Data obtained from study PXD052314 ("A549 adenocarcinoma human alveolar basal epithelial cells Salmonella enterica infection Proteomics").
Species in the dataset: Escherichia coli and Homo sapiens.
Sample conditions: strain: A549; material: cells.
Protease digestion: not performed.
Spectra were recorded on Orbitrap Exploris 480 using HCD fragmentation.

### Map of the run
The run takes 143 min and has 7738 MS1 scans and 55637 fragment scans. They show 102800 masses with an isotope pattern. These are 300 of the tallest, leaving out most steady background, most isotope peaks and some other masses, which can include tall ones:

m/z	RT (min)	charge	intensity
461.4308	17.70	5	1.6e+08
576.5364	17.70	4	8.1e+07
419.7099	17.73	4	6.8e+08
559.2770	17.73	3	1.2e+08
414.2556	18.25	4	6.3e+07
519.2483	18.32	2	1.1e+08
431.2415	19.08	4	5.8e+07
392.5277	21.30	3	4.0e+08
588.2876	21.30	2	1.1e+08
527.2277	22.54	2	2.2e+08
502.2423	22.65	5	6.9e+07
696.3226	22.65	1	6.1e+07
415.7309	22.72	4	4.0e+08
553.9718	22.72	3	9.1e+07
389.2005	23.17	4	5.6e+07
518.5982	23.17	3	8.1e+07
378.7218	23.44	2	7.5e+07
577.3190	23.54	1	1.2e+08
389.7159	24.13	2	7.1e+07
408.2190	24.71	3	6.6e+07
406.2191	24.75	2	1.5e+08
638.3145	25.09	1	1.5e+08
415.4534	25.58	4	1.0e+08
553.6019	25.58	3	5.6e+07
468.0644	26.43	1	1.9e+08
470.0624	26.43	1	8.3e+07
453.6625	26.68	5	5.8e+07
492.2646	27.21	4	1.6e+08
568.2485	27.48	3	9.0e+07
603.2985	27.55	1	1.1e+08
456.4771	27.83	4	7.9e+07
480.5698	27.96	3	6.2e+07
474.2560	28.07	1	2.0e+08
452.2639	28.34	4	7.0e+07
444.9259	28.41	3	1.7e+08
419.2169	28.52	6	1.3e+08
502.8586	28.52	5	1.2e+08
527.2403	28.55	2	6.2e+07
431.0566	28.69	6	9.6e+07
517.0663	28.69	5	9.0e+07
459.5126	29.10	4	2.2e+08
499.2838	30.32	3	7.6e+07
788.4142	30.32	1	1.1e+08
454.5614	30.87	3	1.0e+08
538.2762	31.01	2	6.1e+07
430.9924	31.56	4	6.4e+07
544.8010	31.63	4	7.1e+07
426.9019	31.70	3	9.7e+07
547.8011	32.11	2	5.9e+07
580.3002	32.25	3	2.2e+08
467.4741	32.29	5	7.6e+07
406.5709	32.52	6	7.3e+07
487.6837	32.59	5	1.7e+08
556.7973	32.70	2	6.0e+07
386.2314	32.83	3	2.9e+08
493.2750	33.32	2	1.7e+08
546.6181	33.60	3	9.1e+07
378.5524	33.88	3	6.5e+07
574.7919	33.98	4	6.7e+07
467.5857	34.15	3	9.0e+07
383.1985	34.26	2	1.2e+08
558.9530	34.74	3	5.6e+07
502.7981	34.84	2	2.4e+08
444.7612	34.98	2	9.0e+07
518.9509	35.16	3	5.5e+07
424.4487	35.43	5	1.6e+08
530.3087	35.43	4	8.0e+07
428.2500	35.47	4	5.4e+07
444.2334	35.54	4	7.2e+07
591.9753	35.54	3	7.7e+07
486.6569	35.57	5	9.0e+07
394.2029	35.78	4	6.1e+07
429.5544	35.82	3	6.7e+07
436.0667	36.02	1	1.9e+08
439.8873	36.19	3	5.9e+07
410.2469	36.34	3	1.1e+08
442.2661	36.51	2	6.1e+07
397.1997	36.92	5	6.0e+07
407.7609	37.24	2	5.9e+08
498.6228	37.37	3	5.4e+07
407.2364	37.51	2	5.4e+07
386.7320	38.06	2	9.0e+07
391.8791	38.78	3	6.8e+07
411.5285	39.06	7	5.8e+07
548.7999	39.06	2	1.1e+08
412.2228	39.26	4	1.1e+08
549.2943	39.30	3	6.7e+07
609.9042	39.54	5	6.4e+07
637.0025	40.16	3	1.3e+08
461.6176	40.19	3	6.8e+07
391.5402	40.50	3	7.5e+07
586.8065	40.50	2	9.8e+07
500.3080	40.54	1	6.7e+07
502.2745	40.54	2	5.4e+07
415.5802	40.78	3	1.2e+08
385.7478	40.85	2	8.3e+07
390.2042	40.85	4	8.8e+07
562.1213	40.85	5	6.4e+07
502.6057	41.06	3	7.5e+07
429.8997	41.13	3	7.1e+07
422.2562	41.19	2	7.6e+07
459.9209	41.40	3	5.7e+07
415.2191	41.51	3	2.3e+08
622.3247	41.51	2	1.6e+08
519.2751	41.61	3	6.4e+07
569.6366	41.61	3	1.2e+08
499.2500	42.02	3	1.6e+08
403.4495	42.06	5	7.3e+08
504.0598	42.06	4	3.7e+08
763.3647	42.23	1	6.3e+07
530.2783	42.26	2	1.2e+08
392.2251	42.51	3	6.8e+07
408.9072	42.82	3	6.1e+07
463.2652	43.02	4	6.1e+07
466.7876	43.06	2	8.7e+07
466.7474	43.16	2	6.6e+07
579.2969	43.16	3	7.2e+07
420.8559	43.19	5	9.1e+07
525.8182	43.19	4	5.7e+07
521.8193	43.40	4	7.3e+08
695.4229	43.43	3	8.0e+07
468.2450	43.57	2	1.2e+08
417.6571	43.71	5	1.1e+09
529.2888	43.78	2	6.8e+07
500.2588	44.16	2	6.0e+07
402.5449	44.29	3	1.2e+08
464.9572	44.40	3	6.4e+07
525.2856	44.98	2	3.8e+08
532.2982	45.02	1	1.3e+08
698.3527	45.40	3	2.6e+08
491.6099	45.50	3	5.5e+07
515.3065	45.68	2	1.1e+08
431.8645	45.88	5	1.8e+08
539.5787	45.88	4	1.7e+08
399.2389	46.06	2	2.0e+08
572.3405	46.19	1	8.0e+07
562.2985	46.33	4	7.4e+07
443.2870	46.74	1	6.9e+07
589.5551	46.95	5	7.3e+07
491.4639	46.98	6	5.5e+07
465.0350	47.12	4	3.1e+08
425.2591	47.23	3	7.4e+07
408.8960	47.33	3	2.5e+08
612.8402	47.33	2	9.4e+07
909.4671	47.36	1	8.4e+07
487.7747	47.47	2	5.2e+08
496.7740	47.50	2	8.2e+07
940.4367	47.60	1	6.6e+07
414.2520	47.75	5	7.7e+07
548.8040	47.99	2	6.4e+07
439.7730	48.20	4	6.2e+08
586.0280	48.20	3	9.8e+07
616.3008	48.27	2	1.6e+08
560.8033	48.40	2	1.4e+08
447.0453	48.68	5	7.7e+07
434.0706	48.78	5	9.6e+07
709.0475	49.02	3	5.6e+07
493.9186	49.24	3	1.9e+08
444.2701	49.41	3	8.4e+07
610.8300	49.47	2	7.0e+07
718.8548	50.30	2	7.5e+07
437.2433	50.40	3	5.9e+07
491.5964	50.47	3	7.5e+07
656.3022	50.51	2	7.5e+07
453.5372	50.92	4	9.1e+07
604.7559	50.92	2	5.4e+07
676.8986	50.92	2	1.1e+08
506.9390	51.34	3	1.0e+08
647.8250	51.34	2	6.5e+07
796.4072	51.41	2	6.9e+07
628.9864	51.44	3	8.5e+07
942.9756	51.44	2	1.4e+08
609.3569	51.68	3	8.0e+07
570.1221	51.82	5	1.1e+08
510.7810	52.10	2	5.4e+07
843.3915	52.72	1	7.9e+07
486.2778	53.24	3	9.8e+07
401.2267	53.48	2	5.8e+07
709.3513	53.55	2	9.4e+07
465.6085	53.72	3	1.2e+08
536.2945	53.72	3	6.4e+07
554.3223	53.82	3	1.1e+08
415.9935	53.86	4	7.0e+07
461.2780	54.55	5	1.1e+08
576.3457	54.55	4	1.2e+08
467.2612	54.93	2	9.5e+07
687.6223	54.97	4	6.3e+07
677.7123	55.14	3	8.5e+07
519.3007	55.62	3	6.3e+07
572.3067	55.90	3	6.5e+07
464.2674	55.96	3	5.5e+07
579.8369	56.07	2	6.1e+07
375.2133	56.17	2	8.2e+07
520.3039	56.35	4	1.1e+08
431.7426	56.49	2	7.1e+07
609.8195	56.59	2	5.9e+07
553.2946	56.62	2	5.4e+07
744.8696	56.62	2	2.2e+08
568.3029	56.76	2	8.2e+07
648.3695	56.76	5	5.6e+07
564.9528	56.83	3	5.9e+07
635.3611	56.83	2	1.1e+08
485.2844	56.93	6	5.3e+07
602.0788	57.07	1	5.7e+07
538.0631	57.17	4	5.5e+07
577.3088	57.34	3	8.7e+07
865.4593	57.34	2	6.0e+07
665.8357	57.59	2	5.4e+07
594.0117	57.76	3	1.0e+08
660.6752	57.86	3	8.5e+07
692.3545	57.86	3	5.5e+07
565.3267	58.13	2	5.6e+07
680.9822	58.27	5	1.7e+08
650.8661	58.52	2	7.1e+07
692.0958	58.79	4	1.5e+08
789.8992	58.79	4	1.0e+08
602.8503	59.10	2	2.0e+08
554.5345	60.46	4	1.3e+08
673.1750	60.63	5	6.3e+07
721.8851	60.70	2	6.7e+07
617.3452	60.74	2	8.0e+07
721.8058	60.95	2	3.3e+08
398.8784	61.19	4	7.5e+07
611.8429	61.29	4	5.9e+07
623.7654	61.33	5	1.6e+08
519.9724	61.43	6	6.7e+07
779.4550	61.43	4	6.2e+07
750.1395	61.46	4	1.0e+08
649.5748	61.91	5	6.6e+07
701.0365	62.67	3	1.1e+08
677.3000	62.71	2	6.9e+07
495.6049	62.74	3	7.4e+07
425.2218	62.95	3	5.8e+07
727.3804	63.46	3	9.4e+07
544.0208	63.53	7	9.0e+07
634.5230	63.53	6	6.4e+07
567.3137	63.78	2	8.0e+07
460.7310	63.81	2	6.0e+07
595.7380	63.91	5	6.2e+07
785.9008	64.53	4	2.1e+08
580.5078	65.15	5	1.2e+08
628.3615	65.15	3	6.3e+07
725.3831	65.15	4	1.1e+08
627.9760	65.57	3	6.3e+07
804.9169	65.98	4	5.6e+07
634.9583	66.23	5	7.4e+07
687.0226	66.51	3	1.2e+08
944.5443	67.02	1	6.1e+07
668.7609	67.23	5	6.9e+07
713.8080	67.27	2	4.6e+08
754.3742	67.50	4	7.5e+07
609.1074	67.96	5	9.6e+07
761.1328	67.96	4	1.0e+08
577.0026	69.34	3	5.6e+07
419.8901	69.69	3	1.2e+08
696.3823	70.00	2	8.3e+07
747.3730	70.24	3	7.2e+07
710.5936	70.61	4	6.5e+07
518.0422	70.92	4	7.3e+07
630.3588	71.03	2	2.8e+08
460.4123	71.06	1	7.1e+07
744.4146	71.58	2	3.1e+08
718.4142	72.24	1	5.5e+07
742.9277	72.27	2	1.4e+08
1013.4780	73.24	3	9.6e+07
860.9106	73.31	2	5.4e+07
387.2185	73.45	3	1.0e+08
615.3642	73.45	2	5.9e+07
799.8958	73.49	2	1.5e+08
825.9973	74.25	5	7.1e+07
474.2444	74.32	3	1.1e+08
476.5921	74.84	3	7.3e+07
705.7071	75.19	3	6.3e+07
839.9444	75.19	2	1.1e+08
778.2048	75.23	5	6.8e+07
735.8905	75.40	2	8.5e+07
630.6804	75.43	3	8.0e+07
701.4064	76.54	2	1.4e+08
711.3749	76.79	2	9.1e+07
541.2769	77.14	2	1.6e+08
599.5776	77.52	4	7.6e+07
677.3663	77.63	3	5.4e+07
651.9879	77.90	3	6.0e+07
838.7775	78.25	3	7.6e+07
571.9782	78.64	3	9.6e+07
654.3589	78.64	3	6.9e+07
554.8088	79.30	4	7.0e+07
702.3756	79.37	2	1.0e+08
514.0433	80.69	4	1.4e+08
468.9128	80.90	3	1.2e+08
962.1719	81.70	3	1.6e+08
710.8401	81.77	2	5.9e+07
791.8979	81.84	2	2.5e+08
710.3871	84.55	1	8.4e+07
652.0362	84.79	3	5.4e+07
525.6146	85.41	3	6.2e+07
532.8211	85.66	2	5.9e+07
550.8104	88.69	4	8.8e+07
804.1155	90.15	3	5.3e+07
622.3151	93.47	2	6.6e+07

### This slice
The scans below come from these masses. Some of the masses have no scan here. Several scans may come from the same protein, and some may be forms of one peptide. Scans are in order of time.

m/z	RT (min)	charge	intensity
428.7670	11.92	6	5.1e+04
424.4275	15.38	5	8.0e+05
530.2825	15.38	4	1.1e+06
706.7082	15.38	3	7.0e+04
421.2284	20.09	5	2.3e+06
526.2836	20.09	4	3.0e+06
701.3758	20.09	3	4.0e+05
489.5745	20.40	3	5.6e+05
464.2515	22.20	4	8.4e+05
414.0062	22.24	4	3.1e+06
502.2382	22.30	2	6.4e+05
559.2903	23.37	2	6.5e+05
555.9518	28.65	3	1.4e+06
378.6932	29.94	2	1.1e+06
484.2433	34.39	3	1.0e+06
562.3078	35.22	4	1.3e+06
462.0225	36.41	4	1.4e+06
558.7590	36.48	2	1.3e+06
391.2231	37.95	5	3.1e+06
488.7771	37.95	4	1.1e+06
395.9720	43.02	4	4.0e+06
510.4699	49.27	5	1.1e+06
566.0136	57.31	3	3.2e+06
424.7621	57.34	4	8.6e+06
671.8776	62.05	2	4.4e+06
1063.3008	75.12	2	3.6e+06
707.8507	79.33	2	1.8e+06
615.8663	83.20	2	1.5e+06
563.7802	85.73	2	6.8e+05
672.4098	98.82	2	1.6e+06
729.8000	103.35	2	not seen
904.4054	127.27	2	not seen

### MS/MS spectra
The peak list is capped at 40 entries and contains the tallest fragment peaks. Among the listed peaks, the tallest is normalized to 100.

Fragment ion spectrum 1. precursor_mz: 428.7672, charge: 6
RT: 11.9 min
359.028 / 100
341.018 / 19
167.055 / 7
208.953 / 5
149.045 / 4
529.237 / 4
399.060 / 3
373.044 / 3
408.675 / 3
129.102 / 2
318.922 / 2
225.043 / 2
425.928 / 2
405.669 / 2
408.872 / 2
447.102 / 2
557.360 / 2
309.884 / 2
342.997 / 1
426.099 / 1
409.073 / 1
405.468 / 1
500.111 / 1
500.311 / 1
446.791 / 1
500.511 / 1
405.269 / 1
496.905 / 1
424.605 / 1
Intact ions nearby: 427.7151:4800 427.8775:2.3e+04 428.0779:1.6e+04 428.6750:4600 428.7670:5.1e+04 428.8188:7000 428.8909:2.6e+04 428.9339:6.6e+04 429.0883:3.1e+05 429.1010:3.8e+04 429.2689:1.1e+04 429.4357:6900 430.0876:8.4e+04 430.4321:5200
Fragment matches: {"309.884": "y_7+++", "424.605": "y_10+++", "557.360": "y_14+++", "529.237": "b_5", "425.928": "prec-NH3^6", "426.099": "prec-NH3^6 13C"}
Possible sequences:
1) AGERDKKLAAKKKTDKKRALRR (uncertain)
Protein: Ubiquitin-conjugating enzyme E2 S (UBE2S, Q16763), if the peptide is right

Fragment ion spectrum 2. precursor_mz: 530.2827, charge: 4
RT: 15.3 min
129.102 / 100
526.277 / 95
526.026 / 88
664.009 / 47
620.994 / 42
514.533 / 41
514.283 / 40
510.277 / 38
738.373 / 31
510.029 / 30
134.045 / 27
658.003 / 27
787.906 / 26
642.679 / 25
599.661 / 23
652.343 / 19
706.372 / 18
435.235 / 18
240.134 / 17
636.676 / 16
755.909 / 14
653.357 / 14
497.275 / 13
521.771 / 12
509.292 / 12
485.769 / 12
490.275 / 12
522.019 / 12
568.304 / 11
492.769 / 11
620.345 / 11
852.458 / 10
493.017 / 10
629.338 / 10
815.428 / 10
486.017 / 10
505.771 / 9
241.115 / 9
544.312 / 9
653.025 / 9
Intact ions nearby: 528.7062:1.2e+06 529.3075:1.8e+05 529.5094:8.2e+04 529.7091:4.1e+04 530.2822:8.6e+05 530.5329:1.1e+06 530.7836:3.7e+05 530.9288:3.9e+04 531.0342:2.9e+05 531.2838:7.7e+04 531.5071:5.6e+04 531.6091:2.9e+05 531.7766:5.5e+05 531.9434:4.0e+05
Fragment matches: {"134.045": "y_1", "652.343": "y_11++", "435.235": "y_11+++", "738.373": "y_13++", "787.906": "y_14++", "568.304": "y_15+++", "620.994": "y_17+++", "664.009": "y_18+++", "544.312": "b_5", "815.428": "b_8", "629.338": "b_17+++", "620.345": "y_11-CH4SO++", "706.372": "y_13-CH4SO++", "755.909": "y_14-CH4SO++", "240.134": "b_2-H2O", "241.115": "b_2-NH3", "514.283": "prec-CH4SO++++", "526.026": "prec-NH3++++", "514.533": "prec-CH4SO++++ 13C", "526.277": "prec-NH3++++ 13C"}
Possible sequences:
1) KESAKVGDQAQRRVM(+15.99)KGVD (probable)
Protein: Actin-related protein 3 (ACTR3, P61158)

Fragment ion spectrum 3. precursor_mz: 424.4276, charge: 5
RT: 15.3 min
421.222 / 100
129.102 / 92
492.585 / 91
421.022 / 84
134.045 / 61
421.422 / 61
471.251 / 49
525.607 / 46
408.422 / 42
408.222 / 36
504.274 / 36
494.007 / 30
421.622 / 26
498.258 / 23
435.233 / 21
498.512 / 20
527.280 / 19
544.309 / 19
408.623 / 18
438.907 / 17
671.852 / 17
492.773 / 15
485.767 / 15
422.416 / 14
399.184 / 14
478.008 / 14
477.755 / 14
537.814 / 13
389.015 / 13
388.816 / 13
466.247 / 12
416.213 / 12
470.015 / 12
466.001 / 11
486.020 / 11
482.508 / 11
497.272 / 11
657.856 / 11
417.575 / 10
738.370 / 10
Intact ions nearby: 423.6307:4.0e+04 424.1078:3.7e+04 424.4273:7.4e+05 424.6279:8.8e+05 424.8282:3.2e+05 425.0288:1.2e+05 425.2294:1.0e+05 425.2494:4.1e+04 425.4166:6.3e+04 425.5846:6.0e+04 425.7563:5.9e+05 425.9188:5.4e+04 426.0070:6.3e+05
The same neutral mass as scan 2, at another charge and at about the same time. Recurring here: scan 2's b_5, y_1, y_11+++ and y_13++.
Fragment matches: {"134.045": "y_1", "435.233": "y_11+++", "738.370": "y_13++", "492.585": "y_13+++", "525.607": "y_14+++", "416.213": "b_4", "544.309": "b_5", "408.222": "b_8++", "399.184": "b_4-NH3", "527.280": "b_5-NH3", "421.022": "prec-NH3^5", "421.222": "prec-NH3^5 13C", "421.422": "prec-NH3^5 13C2", "421.622": "prec-NH3^5 13C3"}
Possible sequences:
1) KESAKVGDQAQRRVM(+15.99)KGVD (probable)
Protein: Actin-related protein 3 (ACTR3, P61158)

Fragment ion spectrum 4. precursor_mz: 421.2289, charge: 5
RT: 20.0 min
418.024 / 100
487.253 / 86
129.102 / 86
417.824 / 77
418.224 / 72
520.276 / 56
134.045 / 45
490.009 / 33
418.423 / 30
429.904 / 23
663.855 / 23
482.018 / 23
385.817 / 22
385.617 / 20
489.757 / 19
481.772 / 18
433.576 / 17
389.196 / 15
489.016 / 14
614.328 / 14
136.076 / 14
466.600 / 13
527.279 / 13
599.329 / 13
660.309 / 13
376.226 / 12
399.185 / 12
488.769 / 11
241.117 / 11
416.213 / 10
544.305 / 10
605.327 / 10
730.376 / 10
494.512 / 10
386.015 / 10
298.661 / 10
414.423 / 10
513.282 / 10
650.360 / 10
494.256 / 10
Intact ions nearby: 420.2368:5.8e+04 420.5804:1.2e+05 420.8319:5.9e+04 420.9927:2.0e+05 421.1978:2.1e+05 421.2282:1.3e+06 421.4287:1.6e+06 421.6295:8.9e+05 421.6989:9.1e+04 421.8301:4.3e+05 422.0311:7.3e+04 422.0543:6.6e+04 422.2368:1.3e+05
Relative to scan 3, the neutral mass is about 15.99 Da lighter. Recurring here: that scan's b_4, b_5 and y_1. Shifted by that mass, divided by the ion's charge: that scan's y_11+++ to 429.904, y_13++ to 730.376, y_13+++ to 487.253, y_14+++ to 520.276.
Fragment matches: {"134.045": "y_1", "429.904": "y_11+++", "730.376": "y_13++", "487.253": "y_13+++", "520.276": "y_14+++", "416.213": "b_4", "544.305": "b_5", "241.117": "b_2-NH3", "399.185": "b_4-NH3", "527.279": "b_5-NH3", "417.824": "prec-NH3^5", "418.024": "prec-NH3^5 13C", "418.224": "prec-NH3^5 13C2", "418.423": "prec-NH3^5 13C3"}
Possible sequences:
1) KESAKVGDQAQRRVMKGVD (probable)
Protein: Actin-related protein 3 (ACTR3, P61158)

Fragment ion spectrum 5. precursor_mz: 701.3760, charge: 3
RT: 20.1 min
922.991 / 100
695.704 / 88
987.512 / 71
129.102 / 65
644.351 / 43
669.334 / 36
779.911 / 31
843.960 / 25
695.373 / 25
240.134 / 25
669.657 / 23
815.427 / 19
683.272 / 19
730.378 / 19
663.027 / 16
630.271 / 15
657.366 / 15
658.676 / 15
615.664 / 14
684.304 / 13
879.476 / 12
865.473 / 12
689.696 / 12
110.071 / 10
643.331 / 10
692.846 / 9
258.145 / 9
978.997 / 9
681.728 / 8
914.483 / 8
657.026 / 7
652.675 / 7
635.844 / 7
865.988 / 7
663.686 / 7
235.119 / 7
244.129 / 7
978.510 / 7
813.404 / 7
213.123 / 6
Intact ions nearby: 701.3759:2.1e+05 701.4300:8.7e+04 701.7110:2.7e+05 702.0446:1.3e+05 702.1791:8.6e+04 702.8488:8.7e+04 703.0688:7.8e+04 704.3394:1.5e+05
Relative to scan 2, the neutral mass is about 16.00 Da lighter. Recurring here: scan 2's b_8. Moved by the same mass, divided by the ion's charge: that scan's y_11++ to 644.351, y_13++ to 730.378, y_14++ to 779.911, y_17+++ to 615.664, y_18+++ to 658.676.
Fragment matches: {"644.351": "y_11++", "730.378": "y_13++", "779.911": "y_14++", "843.960": "y_15++", "879.476": "y_16++", "922.991": "y_17++", "615.664": "y_17+++", "987.512": "y_18++", "658.676": "y_18+++", "258.145": "b_2", "815.427": "b_8", "635.844": "y_11-NH3++", "914.483": "y_17-NH3++", "978.510": "y_18-H2O++", "978.997": "y_18-NH3++", "240.134": "b_2-H2O", "695.373": "prec-H2O+++", "695.704": "prec-NH3+++"}
Possible sequences:
1) KESAKVGDQAQRRVMKGVD (probable)
Protein: Actin-related protein 3 (ACTR3, P61158)

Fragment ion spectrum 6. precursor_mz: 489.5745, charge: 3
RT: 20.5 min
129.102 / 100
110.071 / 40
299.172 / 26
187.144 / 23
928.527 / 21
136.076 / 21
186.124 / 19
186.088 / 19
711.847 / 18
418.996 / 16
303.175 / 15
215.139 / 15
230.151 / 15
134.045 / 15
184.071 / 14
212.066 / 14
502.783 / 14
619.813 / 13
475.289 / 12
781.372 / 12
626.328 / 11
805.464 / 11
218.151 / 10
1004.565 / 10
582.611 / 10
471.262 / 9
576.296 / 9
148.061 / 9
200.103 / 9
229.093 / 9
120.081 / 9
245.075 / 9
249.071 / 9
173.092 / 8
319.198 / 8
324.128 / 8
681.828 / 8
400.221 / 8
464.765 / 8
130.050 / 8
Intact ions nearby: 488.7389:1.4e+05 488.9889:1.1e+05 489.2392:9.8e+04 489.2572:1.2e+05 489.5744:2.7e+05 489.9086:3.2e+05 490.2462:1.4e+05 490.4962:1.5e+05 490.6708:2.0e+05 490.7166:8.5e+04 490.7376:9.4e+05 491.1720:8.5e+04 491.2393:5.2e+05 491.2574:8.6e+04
Fragment matches: {"218.151": "y_2", "319.198": "y_3", "475.289": "y_5", "805.464": "y_8", "1004.565": "y_10", "502.783": "y_10++", "576.296": "y_11++", "619.813": "y_12++", "229.093": "b_2", "212.066": "b_2-NH3"}
Possible sequences:
1) NNSM(+15.99)AQAMKGVTKA (secure)
Protein: Charged multivesicular body protein 2a (CHMP2A, O43633)

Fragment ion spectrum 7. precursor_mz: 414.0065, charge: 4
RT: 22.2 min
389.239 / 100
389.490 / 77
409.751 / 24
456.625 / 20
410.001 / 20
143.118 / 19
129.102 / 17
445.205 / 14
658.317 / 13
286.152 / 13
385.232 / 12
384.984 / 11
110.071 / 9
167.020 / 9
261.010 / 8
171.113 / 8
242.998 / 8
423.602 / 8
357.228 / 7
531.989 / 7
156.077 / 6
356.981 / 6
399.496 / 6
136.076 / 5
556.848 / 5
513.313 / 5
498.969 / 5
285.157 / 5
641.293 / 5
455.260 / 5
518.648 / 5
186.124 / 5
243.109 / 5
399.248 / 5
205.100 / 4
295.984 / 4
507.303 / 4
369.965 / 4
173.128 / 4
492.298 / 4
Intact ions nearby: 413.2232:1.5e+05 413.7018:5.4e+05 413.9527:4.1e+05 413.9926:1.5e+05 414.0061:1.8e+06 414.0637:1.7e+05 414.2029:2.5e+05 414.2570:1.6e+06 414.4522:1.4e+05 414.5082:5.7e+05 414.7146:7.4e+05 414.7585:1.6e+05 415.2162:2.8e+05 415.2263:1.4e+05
Fragment matches: {"556.848": "y_9++", "423.602": "y_10+++", "456.625": "y_11+++", "286.152": "b_2", "513.313": "y_4-H2O", "357.228": "a_3", "409.751": "prec-NH3++++", "410.001": "prec-NH3++++ 13C"}
Possible sequences:
1) REVRLQLARKREV (probable)
Protein: Proteasome assembly chaperone 1 (PSMG1, O95456)

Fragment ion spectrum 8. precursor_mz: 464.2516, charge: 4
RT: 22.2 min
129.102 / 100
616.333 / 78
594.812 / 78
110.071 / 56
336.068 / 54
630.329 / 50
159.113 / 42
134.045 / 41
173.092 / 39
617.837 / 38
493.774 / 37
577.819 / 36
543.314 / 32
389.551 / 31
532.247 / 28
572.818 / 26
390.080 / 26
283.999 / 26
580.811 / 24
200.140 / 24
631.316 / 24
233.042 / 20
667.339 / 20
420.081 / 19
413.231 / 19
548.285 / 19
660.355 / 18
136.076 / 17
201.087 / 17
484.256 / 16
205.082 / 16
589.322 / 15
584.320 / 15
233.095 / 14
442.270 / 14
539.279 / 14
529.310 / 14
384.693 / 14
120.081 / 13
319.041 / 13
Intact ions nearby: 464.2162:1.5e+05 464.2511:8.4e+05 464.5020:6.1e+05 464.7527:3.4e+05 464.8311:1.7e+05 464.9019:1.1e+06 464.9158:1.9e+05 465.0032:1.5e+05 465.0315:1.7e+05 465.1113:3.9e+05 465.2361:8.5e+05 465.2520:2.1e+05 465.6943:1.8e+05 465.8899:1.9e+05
Fragment matches: {"589.322": "y_5", "660.355": "y_6", "532.247": "b_5", "631.316": "b_6", "384.693": "b_7++", "484.256": "b_9++", "548.285": "b_10++", "201.087": "y_2-H2O", "442.270": "y_4-H2O", "539.279": "b_10-H2O++", "110.071": "imm(H)"}
Possible sequences:
1) SRSNSVHAKQVAEKLEA (probable)
Protein: Sentrin-specific protease 8 (SENP8, Q96LD8)

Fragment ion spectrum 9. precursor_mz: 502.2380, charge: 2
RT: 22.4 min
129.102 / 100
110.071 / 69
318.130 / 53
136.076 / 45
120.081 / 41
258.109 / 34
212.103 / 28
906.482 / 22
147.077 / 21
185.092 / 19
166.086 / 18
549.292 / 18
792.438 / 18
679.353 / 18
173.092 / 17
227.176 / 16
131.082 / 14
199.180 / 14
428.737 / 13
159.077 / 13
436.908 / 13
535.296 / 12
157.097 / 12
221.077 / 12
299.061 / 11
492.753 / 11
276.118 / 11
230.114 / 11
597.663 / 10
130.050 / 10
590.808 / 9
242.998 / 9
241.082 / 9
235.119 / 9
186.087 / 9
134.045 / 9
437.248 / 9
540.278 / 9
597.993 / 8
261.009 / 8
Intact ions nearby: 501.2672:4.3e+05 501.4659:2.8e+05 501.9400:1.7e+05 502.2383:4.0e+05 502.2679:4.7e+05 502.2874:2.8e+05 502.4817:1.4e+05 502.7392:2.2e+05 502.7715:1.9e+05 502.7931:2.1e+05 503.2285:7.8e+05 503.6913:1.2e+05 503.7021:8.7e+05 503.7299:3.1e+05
Fragment matches: {"134.045": "y_1", "221.077": "y_2", "318.130": "y_3", "159.077": "b_2", "540.278": "b_6-H2O", "131.082": "a_2"}
Possible sequences:
1) SALGQTQPSD (favoured)
Protein: PDZ and LIM domain protein 5 (PDLIM5, Q96HC4), if the peptide is right

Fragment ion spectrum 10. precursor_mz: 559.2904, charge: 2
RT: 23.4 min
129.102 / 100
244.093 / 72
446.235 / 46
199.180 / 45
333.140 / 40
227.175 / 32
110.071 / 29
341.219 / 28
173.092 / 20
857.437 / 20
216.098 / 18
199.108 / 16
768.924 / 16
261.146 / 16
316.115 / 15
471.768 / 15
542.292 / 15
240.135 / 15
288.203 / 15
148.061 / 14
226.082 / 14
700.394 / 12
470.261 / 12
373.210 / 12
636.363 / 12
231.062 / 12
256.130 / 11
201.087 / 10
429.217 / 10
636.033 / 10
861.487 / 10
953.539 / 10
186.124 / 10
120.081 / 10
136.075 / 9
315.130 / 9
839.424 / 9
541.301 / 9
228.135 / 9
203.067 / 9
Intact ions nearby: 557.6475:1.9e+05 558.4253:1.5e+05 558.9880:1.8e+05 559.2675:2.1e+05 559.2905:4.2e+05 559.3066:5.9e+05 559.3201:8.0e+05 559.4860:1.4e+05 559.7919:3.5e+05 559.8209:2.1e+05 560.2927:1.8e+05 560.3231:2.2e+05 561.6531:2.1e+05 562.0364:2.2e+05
Fragment matches: {"148.061": "y_1", "261.146": "y_2", "231.062": "b_2", "857.437": "b_7", "839.424": "b_7-H2O", "203.067": "a_2"}
Possible sequences:
1) DDEKQKLIE (uncertain)
Protein: AP-2 complex subunit sigma (AP2S1, P53680), if the peptide is right

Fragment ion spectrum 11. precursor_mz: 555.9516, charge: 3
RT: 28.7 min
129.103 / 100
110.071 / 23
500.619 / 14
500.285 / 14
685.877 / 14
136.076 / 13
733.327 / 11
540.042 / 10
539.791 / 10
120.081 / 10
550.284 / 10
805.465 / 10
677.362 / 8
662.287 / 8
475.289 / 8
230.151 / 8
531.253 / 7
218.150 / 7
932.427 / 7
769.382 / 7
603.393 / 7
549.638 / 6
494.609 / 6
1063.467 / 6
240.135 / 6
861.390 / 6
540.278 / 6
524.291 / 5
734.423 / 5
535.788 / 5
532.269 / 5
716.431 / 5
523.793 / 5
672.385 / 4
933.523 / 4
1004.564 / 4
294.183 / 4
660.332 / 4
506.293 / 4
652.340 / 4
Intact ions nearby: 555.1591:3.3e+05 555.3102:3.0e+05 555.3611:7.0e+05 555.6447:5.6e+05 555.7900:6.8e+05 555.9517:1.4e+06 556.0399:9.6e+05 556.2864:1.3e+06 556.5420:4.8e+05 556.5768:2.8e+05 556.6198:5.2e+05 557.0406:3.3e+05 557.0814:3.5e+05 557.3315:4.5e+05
Compared with scan 6, the neutral mass is about 199.13 Da heavier. Shared peaks include scan 6's y_2, y_5, y_8 and y_10.
Fragment matches: {"218.150": "y_2", "475.289": "y_5", "603.393": "y_6", "734.423": "y_7", "805.465": "y_8", "933.523": "y_9", "1004.564": "y_10", "769.382": "y_15++", "531.253": "b_5", "662.287": "b_6", "733.327": "b_7", "861.390": "b_8", "932.427": "b_9", "1063.467": "b_10", "660.332": "y_13-NH3++", "550.284": "prec-NH3+++"}
Possible sequences:
1) KSNNSMAQAMKGVTKA (secure)
Protein: Charged multivesicular body protein 2a (CHMP2A, O43633)

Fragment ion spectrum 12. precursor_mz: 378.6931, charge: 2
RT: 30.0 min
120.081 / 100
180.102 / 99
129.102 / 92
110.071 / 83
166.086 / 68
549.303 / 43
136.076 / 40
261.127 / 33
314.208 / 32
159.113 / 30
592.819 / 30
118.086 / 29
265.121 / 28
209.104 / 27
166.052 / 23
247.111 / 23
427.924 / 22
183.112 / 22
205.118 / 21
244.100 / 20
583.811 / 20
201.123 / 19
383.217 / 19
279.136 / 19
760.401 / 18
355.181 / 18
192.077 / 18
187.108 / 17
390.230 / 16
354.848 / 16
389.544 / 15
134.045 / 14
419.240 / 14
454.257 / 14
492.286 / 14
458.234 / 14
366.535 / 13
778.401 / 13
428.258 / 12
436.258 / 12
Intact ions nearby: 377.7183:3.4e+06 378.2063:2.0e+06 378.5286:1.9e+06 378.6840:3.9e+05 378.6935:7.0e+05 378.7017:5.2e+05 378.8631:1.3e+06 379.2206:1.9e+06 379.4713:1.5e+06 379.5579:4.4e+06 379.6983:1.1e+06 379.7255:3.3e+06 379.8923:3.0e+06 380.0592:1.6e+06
Fragment matches: none
Possible sequences: unassigned

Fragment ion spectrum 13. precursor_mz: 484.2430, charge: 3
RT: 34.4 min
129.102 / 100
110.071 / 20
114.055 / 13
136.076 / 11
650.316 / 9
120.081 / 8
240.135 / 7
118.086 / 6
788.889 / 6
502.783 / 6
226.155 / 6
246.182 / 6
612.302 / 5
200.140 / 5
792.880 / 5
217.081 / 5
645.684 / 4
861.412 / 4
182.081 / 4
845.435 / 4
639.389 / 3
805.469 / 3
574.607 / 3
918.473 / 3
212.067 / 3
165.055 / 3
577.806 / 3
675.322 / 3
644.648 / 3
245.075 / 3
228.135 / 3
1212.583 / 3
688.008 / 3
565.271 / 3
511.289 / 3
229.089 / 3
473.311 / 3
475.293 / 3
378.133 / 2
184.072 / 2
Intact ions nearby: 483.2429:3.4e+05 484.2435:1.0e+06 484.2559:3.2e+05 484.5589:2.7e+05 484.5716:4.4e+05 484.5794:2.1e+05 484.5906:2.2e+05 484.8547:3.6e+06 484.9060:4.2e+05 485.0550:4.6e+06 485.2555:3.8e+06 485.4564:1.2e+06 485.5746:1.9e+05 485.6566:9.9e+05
Compared with scan 6, the neutral mass is about 15.99 Da lighter. Recurring here: scan 6's b_2, y_5, y_8 and y_10++.
Fragment matches: {"475.293": "y_5", "805.469": "y_8", "502.783": "y_10++", "229.089": "b_2", "200.140": "y_2-H2O", "212.067": "b_2-NH3"}
Possible sequences:
1) NNSMAQAMKGVTKA (probable)
Protein: Charged multivesicular body protein 2a (CHMP2A, O43633)

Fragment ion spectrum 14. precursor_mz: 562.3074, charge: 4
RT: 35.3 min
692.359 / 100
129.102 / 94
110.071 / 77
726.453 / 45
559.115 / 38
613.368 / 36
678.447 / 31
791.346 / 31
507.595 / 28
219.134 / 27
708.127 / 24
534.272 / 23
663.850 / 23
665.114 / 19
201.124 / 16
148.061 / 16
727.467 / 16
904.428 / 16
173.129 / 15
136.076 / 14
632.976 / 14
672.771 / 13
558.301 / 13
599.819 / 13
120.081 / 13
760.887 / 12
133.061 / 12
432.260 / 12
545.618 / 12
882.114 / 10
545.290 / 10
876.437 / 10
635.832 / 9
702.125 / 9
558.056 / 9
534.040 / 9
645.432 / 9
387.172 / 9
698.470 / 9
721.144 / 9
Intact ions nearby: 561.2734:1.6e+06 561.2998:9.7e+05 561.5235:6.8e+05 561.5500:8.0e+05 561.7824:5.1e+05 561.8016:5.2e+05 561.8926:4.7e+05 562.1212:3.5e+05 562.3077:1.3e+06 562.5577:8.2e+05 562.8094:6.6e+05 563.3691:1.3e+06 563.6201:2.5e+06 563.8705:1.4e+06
Fragment matches: {"599.819": "y_13++", "663.850": "y_15++", "692.359": "y_16++", "760.887": "y_17++", "507.595": "y_17+++", "545.290": "y_18+++", "613.368": "b_5", "726.453": "b_6", "432.260": "b_7++", "558.056": "prec-NH3++++", "110.071": "imm(H)"}
Possible sequences:
1) RLLTEIHGGAGGPSGRAEAGRAL (uncertain)
Protein: Ubiquitin-conjugating enzyme E2 S (UBE2S, Q16763), if the peptide is right

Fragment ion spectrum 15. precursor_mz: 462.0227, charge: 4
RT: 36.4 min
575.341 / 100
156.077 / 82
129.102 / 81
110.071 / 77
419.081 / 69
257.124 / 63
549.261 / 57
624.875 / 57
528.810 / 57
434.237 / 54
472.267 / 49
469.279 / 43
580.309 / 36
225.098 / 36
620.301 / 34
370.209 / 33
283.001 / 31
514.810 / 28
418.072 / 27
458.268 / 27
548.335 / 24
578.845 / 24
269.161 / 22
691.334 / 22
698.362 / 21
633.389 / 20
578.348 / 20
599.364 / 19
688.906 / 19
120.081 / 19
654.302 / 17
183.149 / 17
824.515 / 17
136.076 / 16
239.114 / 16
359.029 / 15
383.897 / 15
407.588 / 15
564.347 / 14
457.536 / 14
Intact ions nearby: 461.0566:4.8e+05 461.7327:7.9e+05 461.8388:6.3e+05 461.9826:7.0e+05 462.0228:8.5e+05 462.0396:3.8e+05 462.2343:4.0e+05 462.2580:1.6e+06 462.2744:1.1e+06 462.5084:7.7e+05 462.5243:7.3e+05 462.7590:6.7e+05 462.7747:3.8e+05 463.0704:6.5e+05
Fragment matches: {"156.077": "y_1", "257.124": "y_2", "370.209": "y_3", "469.279": "y_4", "599.364": "b_6", "824.515": "b_8", "575.341": "b_11++", "383.897": "b_11+++", "624.875": "b_12++", "688.906": "b_13++", "239.114": "y_2-H2O", "580.309": "y_5-NH3", "110.071": "imm(H)"}
Possible sequences:
1) SGGRLKPKPIDVQVITH (secure)
Protein: Actin-related protein 3 (ACTR3, P61158)

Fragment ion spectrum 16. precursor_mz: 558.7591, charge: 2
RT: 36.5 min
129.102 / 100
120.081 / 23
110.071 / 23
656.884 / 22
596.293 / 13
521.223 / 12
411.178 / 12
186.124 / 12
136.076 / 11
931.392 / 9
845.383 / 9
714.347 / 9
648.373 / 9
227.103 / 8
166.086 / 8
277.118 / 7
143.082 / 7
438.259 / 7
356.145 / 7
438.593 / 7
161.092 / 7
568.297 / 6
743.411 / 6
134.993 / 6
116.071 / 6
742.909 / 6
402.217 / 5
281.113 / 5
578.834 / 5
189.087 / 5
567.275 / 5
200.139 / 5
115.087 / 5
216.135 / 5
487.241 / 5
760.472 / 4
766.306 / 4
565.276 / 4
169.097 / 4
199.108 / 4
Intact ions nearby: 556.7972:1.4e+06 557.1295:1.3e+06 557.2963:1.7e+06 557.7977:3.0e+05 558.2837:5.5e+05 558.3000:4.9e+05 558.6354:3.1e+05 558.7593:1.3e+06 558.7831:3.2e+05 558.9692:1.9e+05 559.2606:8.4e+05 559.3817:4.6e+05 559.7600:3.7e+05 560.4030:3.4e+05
Fragment matches: {"166.086": "y_1", "521.223": "y_4", "931.392": "y_7", "186.124": "b_2", "596.293": "b_5", "277.118": "y_2-H2O", "169.097": "b_2-NH3", "568.297": "a_5", "356.145": "internal PEE", "411.178": "internal SWH", "110.071": "imm(H)", "120.081": "imm(F)"}
Possible sequences:
1) GKSWHPEEF (probable)
Protein: PDZ and LIM domain protein 5 (PDLIM5, Q96HC4)
Probably mixed in: AAKMFSKAFD/2 at m/z 558.28, with b_2 143.082, y_2 281.113, b_4 402.217, y_5 567.275, y_6 714.347, y_7 845.383

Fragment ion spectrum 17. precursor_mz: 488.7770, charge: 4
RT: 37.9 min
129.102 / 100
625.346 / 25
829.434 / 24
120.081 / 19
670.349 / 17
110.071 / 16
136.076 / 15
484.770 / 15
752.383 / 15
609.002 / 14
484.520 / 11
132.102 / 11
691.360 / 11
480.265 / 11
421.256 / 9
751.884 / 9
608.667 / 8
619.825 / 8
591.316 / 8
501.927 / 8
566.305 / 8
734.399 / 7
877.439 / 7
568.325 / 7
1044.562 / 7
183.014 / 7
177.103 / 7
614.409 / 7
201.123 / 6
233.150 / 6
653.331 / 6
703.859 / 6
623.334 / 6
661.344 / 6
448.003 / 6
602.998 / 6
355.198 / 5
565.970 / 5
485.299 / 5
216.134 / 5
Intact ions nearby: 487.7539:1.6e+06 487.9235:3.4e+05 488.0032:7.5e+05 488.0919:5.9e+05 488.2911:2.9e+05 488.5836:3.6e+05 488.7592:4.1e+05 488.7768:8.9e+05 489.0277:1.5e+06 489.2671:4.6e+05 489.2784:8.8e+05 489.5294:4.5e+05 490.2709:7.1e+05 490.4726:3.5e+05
Fragment matches: {"421.256": "y_3", "568.325": "y_4", "625.346": "y_5", "829.434": "y_7", "1044.562": "y_9", "591.316": "y_10++", "619.825": "y_11++", "670.349": "y_12++", "734.399": "y_13++", "565.970": "y_15+++", "608.667": "y_16+++", "129.102": "b_2++", "661.344": "y_12-H2O++", "355.198": "b_3-NH3", "484.520": "prec-NH3++++", "216.134": "internal SK", "110.071": "imm(H)", "120.081": "imm(F)", "484.770": "prec-NH3++++ 13C", "566.305": "y_15+++ 13C", "609.002": "y_16+++ 13C"}
Possible sequences:
1) KKDLKTGHSKGFGFVRF (secure)
Protein: TAR DNA-binding protein 43 (TARDBP, Q13148)

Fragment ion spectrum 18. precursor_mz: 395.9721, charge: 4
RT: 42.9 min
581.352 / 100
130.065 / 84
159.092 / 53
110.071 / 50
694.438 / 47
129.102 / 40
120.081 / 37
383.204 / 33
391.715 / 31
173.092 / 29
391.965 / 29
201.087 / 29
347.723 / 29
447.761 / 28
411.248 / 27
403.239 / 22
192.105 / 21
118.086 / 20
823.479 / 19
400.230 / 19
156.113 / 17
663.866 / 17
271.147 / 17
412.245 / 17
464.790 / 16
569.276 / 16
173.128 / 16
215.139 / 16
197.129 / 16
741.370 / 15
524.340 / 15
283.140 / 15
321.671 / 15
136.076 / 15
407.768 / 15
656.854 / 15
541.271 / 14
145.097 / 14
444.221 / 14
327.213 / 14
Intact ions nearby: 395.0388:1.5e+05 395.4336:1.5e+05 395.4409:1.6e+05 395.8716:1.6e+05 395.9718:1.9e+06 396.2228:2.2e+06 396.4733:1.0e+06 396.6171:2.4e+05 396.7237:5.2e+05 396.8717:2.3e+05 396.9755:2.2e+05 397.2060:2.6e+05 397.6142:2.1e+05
Fragment matches: {"118.086": "y_1", "411.248": "y_3", "581.352": "y_5", "694.438": "y_6", "347.723": "y_6++", "823.479": "y_7", "412.245": "y_7++", "447.761": "y_8++", "400.230": "b_3", "444.221": "b_7++", "663.866": "b_11++", "403.239": "y_7-H2O++", "383.204": "b_3-NH3", "192.105": "b_3-NH3++", "569.276": "b_4-NH3", "741.370": "b_6-NH3", "391.715": "prec-NH3++++", "145.097": "internal TA-CO", "173.092": "internal TA", "201.087": "internal AE", "327.213": "internal GIR", "110.071": "imm(H)", "159.092": "imm(W)", "391.965": "prec-NH3++++ 13C"}
Possible sequences:
1) KRDWTAELGIRHV (secure)
Protein: Ubiquitin-conjugating enzyme E2 S (UBE2S, Q16763)

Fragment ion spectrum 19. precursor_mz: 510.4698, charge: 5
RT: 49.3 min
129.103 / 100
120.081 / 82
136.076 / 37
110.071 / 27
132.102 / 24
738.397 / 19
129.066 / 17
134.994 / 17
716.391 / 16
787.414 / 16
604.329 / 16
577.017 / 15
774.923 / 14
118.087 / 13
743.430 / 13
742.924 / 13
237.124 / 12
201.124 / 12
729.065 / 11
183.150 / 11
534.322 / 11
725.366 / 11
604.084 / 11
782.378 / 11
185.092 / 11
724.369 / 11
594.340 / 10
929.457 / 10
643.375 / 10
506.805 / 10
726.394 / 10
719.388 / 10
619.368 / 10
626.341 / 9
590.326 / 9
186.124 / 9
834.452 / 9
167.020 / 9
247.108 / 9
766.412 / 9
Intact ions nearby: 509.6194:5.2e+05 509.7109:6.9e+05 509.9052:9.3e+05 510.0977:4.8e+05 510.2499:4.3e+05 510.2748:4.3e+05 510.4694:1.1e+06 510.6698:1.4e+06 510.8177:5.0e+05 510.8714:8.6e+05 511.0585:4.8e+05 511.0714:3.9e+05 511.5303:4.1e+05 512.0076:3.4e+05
Fragment matches: none
Possible sequences: no peptide assigned

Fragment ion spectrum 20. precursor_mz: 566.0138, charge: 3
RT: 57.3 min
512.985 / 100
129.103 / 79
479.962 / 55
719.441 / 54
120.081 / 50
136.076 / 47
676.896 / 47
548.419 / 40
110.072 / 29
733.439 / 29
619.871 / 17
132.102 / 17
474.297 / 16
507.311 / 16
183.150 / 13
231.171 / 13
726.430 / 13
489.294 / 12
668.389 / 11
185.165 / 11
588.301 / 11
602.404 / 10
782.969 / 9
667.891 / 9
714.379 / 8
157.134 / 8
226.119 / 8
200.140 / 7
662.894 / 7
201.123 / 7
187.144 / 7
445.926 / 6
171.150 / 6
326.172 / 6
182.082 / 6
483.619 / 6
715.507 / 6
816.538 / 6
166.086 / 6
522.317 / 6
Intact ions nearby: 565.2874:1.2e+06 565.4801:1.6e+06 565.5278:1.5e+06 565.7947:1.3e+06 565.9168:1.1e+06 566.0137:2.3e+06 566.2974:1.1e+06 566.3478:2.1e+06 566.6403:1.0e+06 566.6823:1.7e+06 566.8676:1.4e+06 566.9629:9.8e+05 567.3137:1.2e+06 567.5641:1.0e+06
Fragment matches: {"132.102": "y_1", "231.171": "y_2", "326.172": "b_3", "474.297": "b_8++", "619.871": "b_10++", "676.896": "b_11++", "733.439": "b_12++", "782.969": "b_13++", "719.441": "b_6-H2O", "667.891": "b_11-H2O++", "668.389": "b_11-NH3++", "183.150": "a_2", "136.076": "imm(Y)"}
Possible sequences:
1) PIDVRRPLYKNIVL (probable)
Protein: Actin-related protein 3 (ACTR3, P61158)

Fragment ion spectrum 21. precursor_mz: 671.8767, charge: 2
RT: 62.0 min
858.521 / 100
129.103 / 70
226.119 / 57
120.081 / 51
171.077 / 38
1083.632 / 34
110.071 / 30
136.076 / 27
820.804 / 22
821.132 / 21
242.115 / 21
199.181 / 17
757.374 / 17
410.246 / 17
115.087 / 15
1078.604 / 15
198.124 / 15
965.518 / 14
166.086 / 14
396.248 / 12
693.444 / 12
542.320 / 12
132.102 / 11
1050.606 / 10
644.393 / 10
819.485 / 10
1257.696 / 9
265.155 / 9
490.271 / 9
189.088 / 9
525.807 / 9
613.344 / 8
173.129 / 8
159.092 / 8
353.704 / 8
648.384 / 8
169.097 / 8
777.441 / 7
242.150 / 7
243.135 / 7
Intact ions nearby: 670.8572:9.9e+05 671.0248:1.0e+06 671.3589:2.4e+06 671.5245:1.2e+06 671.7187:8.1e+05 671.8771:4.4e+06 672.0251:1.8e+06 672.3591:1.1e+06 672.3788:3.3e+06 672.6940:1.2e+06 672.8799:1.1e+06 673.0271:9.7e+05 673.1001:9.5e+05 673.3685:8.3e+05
Fragment matches: {"166.086": "y_1", "265.155": "y_2", "648.384": "y_5", "858.521": "y_7", "1083.632": "y_9", "542.320": "y_9++", "189.088": "b_2", "965.518": "b_9", "1078.604": "b_10", "171.077": "b_2-H2O", "242.115": "b_3-H2O", "1050.606": "a_10", "169.097": "internal AP", "198.124": "internal PQ-CO", "226.119": "internal PQ", "693.444": "internal PIRNIV", "120.081": "imm(F)"}
Possible sequences:
1) STAPQPIRNIVF (secure)
Protein: ADP-ribosylation factor-binding protein GGA1 (GGA1, Q9UJY5)

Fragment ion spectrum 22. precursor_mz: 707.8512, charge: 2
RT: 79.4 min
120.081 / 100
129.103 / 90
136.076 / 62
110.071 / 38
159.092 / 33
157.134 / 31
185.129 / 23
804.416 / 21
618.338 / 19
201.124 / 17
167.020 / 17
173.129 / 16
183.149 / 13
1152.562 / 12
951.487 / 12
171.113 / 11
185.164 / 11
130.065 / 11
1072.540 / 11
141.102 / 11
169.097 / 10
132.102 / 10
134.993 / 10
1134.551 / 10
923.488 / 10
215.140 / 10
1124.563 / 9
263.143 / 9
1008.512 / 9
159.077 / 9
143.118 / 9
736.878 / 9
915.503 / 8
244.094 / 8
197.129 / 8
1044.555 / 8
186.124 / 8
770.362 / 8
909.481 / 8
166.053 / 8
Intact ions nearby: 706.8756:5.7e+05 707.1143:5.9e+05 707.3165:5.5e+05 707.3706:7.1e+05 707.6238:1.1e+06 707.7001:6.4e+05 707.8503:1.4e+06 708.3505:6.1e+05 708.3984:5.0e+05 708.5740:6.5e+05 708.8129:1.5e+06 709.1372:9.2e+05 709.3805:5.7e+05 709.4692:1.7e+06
Fragment matches: {"132.102": "y_1", "263.143": "y_2", "618.338": "b_5", "804.416": "b_6", "951.487": "b_7", "1008.512": "b_8", "1152.562": "b_10", "1134.551": "b_10-H2O", "923.488": "a_7", "1124.563": "a_10", "143.118": "internal AV-CO", "171.113": "internal AV", "120.081": "imm(F)", "136.076": "imm(Y)", "159.092": "imm(W)"}
Possible sequences:
1) QRYAVWFGGSML (secure)
Protein: Actin-related protein 3 (ACTR3, P61158) (or a close relative)

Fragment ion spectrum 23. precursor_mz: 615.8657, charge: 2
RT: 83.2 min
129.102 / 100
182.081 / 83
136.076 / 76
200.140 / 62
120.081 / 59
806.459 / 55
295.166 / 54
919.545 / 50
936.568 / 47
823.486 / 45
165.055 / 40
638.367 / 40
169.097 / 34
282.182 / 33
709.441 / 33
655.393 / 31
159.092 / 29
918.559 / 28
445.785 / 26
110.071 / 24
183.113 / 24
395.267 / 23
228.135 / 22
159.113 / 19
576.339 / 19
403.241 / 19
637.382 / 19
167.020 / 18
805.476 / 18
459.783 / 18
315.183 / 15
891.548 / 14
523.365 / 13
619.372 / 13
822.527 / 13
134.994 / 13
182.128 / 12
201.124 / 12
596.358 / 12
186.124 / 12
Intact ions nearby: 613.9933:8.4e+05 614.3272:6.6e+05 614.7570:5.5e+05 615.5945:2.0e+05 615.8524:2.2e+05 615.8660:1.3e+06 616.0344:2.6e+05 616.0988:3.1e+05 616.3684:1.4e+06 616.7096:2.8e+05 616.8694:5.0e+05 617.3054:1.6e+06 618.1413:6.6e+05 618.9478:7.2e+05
Fragment matches: {"182.081": "y_1", "295.166": "y_2", "576.339": "y_5", "228.135": "b_2", "655.393": "b_5", "823.486": "b_7", "936.568": "b_8", "637.382": "b_5-H2O", "638.367": "b_5-NH3", "805.476": "b_7-H2O", "806.459": "b_7-NH3", "403.241": "b_7-H2O++", "918.559": "b_8-H2O", "919.545": "b_8-NH3", "459.783": "b_8-H2O++", "200.140": "a_2", "169.097": "internal PA", "282.182": "internal IPA", "315.183": "internal WK", "395.267": "internal IPAI", "136.076": "imm(Y)", "159.092": "imm(W)"}
Possible sequences:
1) QVWKIPAILY (secure)
Protein: Proteasome assembly chaperone 1 (PSMG1, O95456)

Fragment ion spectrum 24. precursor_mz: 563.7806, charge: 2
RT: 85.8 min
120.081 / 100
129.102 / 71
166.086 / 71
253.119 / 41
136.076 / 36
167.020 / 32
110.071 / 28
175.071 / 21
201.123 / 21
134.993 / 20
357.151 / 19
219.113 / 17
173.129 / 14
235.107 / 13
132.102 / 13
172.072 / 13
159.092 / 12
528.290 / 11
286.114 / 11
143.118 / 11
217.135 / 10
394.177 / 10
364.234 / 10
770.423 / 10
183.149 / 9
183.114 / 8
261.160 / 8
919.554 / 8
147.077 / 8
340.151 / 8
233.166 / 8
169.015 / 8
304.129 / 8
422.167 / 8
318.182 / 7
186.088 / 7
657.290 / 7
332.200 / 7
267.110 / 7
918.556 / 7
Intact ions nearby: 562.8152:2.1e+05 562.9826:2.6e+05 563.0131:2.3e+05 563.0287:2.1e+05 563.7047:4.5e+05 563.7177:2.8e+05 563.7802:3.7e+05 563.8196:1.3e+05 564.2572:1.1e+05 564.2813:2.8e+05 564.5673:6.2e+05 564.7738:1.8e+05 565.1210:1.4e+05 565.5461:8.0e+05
Fragment matches: {"166.086": "y_1", "253.119": "y_2", "340.151": "y_3", "172.072": "b_2", "286.114": "b_3", "357.151": "b_4", "235.107": "y_2-H2O", "318.182": "internal VAF", "332.200": "internal AFL", "120.081": "imm(F)"}
Possible sequences:
1) GNNAVAFLSSF (secure)
Protein: Proteasome assembly chaperone 1 (PSMG1, O95456)

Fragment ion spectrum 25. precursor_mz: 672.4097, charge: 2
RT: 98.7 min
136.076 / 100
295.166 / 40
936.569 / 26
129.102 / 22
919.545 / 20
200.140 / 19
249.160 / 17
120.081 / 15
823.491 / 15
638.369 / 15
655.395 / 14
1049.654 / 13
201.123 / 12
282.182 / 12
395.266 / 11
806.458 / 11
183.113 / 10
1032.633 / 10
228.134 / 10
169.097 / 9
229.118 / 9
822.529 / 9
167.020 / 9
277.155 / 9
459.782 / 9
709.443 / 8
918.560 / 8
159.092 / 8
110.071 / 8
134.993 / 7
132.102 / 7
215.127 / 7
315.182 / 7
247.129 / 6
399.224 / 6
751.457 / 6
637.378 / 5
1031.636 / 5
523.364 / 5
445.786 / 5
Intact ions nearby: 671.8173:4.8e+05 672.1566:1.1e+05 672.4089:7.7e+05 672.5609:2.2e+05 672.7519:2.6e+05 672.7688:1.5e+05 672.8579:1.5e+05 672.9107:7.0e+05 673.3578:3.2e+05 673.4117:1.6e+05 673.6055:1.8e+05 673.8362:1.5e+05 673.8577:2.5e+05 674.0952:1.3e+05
Relative to scan 23, this peptide measures about 113.09 Da heavier. The peaks in common include scan 23's b_2, b_5, b_7 and b_8. Moved by the same mass: scan 23's y_1 to 295.166 (y_2 here).
Fragment matches: {"132.102": "y_1", "295.166": "y_2", "228.134": "b_2", "655.395": "b_5", "823.491": "b_7", "936.569": "b_8", "1049.654": "b_9", "277.155": "y_2-H2O", "637.378": "b_5-H2O", "638.369": "b_5-NH3", "806.458": "b_7-NH3", "918.560": "b_8-H2O", "919.545": "b_8-NH3", "459.782": "b_8-H2O++", "1031.636": "b_9-H2O", "1032.633": "b_9-NH3", "200.140": "a_2", "169.097": "internal PA", "282.182": "internal IPA", "315.182": "internal WK", "395.266": "internal IPAI", "136.076": "imm(Y)", "159.092": "imm(W)"}
Possible sequences:
1) QVWKIPAILYL (secure)
Protein: Proteasome assembly chaperone 1 (PSMG1, O95456)

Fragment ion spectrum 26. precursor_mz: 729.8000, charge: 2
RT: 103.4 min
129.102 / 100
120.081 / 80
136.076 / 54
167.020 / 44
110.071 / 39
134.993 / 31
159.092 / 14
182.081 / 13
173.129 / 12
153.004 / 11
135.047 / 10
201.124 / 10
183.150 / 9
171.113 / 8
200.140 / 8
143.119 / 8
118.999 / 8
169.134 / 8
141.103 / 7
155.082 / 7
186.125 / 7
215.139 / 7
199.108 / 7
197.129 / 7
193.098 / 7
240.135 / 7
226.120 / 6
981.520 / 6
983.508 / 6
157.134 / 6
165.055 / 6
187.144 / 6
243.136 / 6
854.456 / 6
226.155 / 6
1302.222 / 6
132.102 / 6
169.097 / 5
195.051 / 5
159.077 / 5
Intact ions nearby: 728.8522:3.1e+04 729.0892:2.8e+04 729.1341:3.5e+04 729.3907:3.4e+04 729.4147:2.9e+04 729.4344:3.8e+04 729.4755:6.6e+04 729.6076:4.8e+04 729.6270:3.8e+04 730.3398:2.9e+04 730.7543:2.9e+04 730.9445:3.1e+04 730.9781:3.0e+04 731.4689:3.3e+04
Fragment matches: none
Possible sequences: no reliable match

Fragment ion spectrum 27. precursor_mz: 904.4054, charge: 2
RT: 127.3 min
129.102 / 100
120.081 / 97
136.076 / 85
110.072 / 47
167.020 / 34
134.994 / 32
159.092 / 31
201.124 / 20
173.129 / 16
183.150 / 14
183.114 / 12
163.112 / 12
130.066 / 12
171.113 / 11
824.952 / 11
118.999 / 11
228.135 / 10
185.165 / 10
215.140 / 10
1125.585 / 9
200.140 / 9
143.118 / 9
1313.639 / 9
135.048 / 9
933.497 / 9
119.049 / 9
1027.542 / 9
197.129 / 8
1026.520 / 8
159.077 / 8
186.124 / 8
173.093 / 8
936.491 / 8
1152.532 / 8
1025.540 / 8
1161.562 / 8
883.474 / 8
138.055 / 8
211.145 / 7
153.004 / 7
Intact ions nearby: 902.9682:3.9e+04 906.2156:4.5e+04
Fragment matches: none
Possible sequences: unknown

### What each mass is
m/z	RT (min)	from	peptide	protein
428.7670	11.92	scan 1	AGERDKKLAAKKKTDKKRALRR (uncertain)	UBE2S, if the peptide is right
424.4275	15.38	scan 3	KESAKVGDQAQRRVM(+15.99)KGVD	ACTR3
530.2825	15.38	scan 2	KESAKVGDQAQRRVM(+15.99)KGVD	ACTR3
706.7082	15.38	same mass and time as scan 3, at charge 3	KESAKVGDQAQRRVM(+15.99)KGVD	ACTR3
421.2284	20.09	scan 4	KESAKVGDQAQRRVMKGVD	ACTR3
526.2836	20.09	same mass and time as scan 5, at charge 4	KESAKVGDQAQRRVMKGVD	ACTR3
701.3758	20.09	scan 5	KESAKVGDQAQRRVMKGVD	ACTR3
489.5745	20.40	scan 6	NNSM(+15.99)AQAMKGVTKA	CHMP2A
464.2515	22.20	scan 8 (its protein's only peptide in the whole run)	SRSNSVHAKQVAEKLEA	SENP8 (rests on one peptide)
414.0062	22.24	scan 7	REVRLQLARKREV	PSMG1
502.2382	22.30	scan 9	SALGQTQPSD (uncertain)	PDLIM5, if the peptide is right
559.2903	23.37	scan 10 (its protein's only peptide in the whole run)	DDEKQKLIE (only a guess)	AP2S1, if the peptide is right (rests on one peptide)
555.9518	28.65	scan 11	KSNNSMAQAMKGVTKA	CHMP2A
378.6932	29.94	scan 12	no label	-
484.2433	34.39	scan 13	NNSMAQAMKGVTKA	CHMP2A
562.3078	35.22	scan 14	RLLTEIHGGAGGPSGRAEAGRAL (uncertain)	UBE2S, if the peptide is right
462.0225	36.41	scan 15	SGGRLKPKPIDVQVITH	ACTR3
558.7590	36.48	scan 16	GKSWHPEEF	PDLIM5
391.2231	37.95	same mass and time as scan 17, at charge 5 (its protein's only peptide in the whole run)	KKDLKTGHSKGFGFVRF	TARDBP (rests on one peptide)
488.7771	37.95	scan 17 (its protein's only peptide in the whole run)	KKDLKTGHSKGFGFVRF	TARDBP (rests on one peptide)
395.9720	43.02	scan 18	KRDWTAELGIRHV	UBE2S
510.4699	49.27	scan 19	no label	-
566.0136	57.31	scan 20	PIDVRRPLYKNIVL	ACTR3
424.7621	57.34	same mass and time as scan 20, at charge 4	PIDVRRPLYKNIVL	ACTR3
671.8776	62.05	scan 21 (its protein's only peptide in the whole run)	STAPQPIRNIVF	GGA1 (rests on one peptide)
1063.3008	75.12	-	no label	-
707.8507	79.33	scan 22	QRYAVWFGGSML	ACTR3 (or a close relative)
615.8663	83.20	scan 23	QVWKIPAILY	PSMG1
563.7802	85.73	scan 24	GNNAVAFLSSF	PSMG1
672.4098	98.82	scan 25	QVWKIPAILYL	PSMG1
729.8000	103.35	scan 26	no label	-
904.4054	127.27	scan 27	no label	-

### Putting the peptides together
- Scans 2, 3, 4, 5, 15, 20 and 22: 4 peptides of Actin-related protein 3 (ACTR3, P61158). These scans cover residues 38-56, 308-321, 354-370 and 373-384 of its 418 residues. 1 of the peptides could also come from a close relative.
- Scans 6, 11 and 13: 2 peptides of Charged multivesicular body protein 2a (CHMP2A, O43633). These scans cover residues 94-109 of its 222 residues.
- Scans 7, 23, 24 and 25: 4 peptides of Proteasome assembly chaperone 1 (PSMG1, O95456). These scans cover residues 35-47, 76-86 and 224-234 of its 288 residues.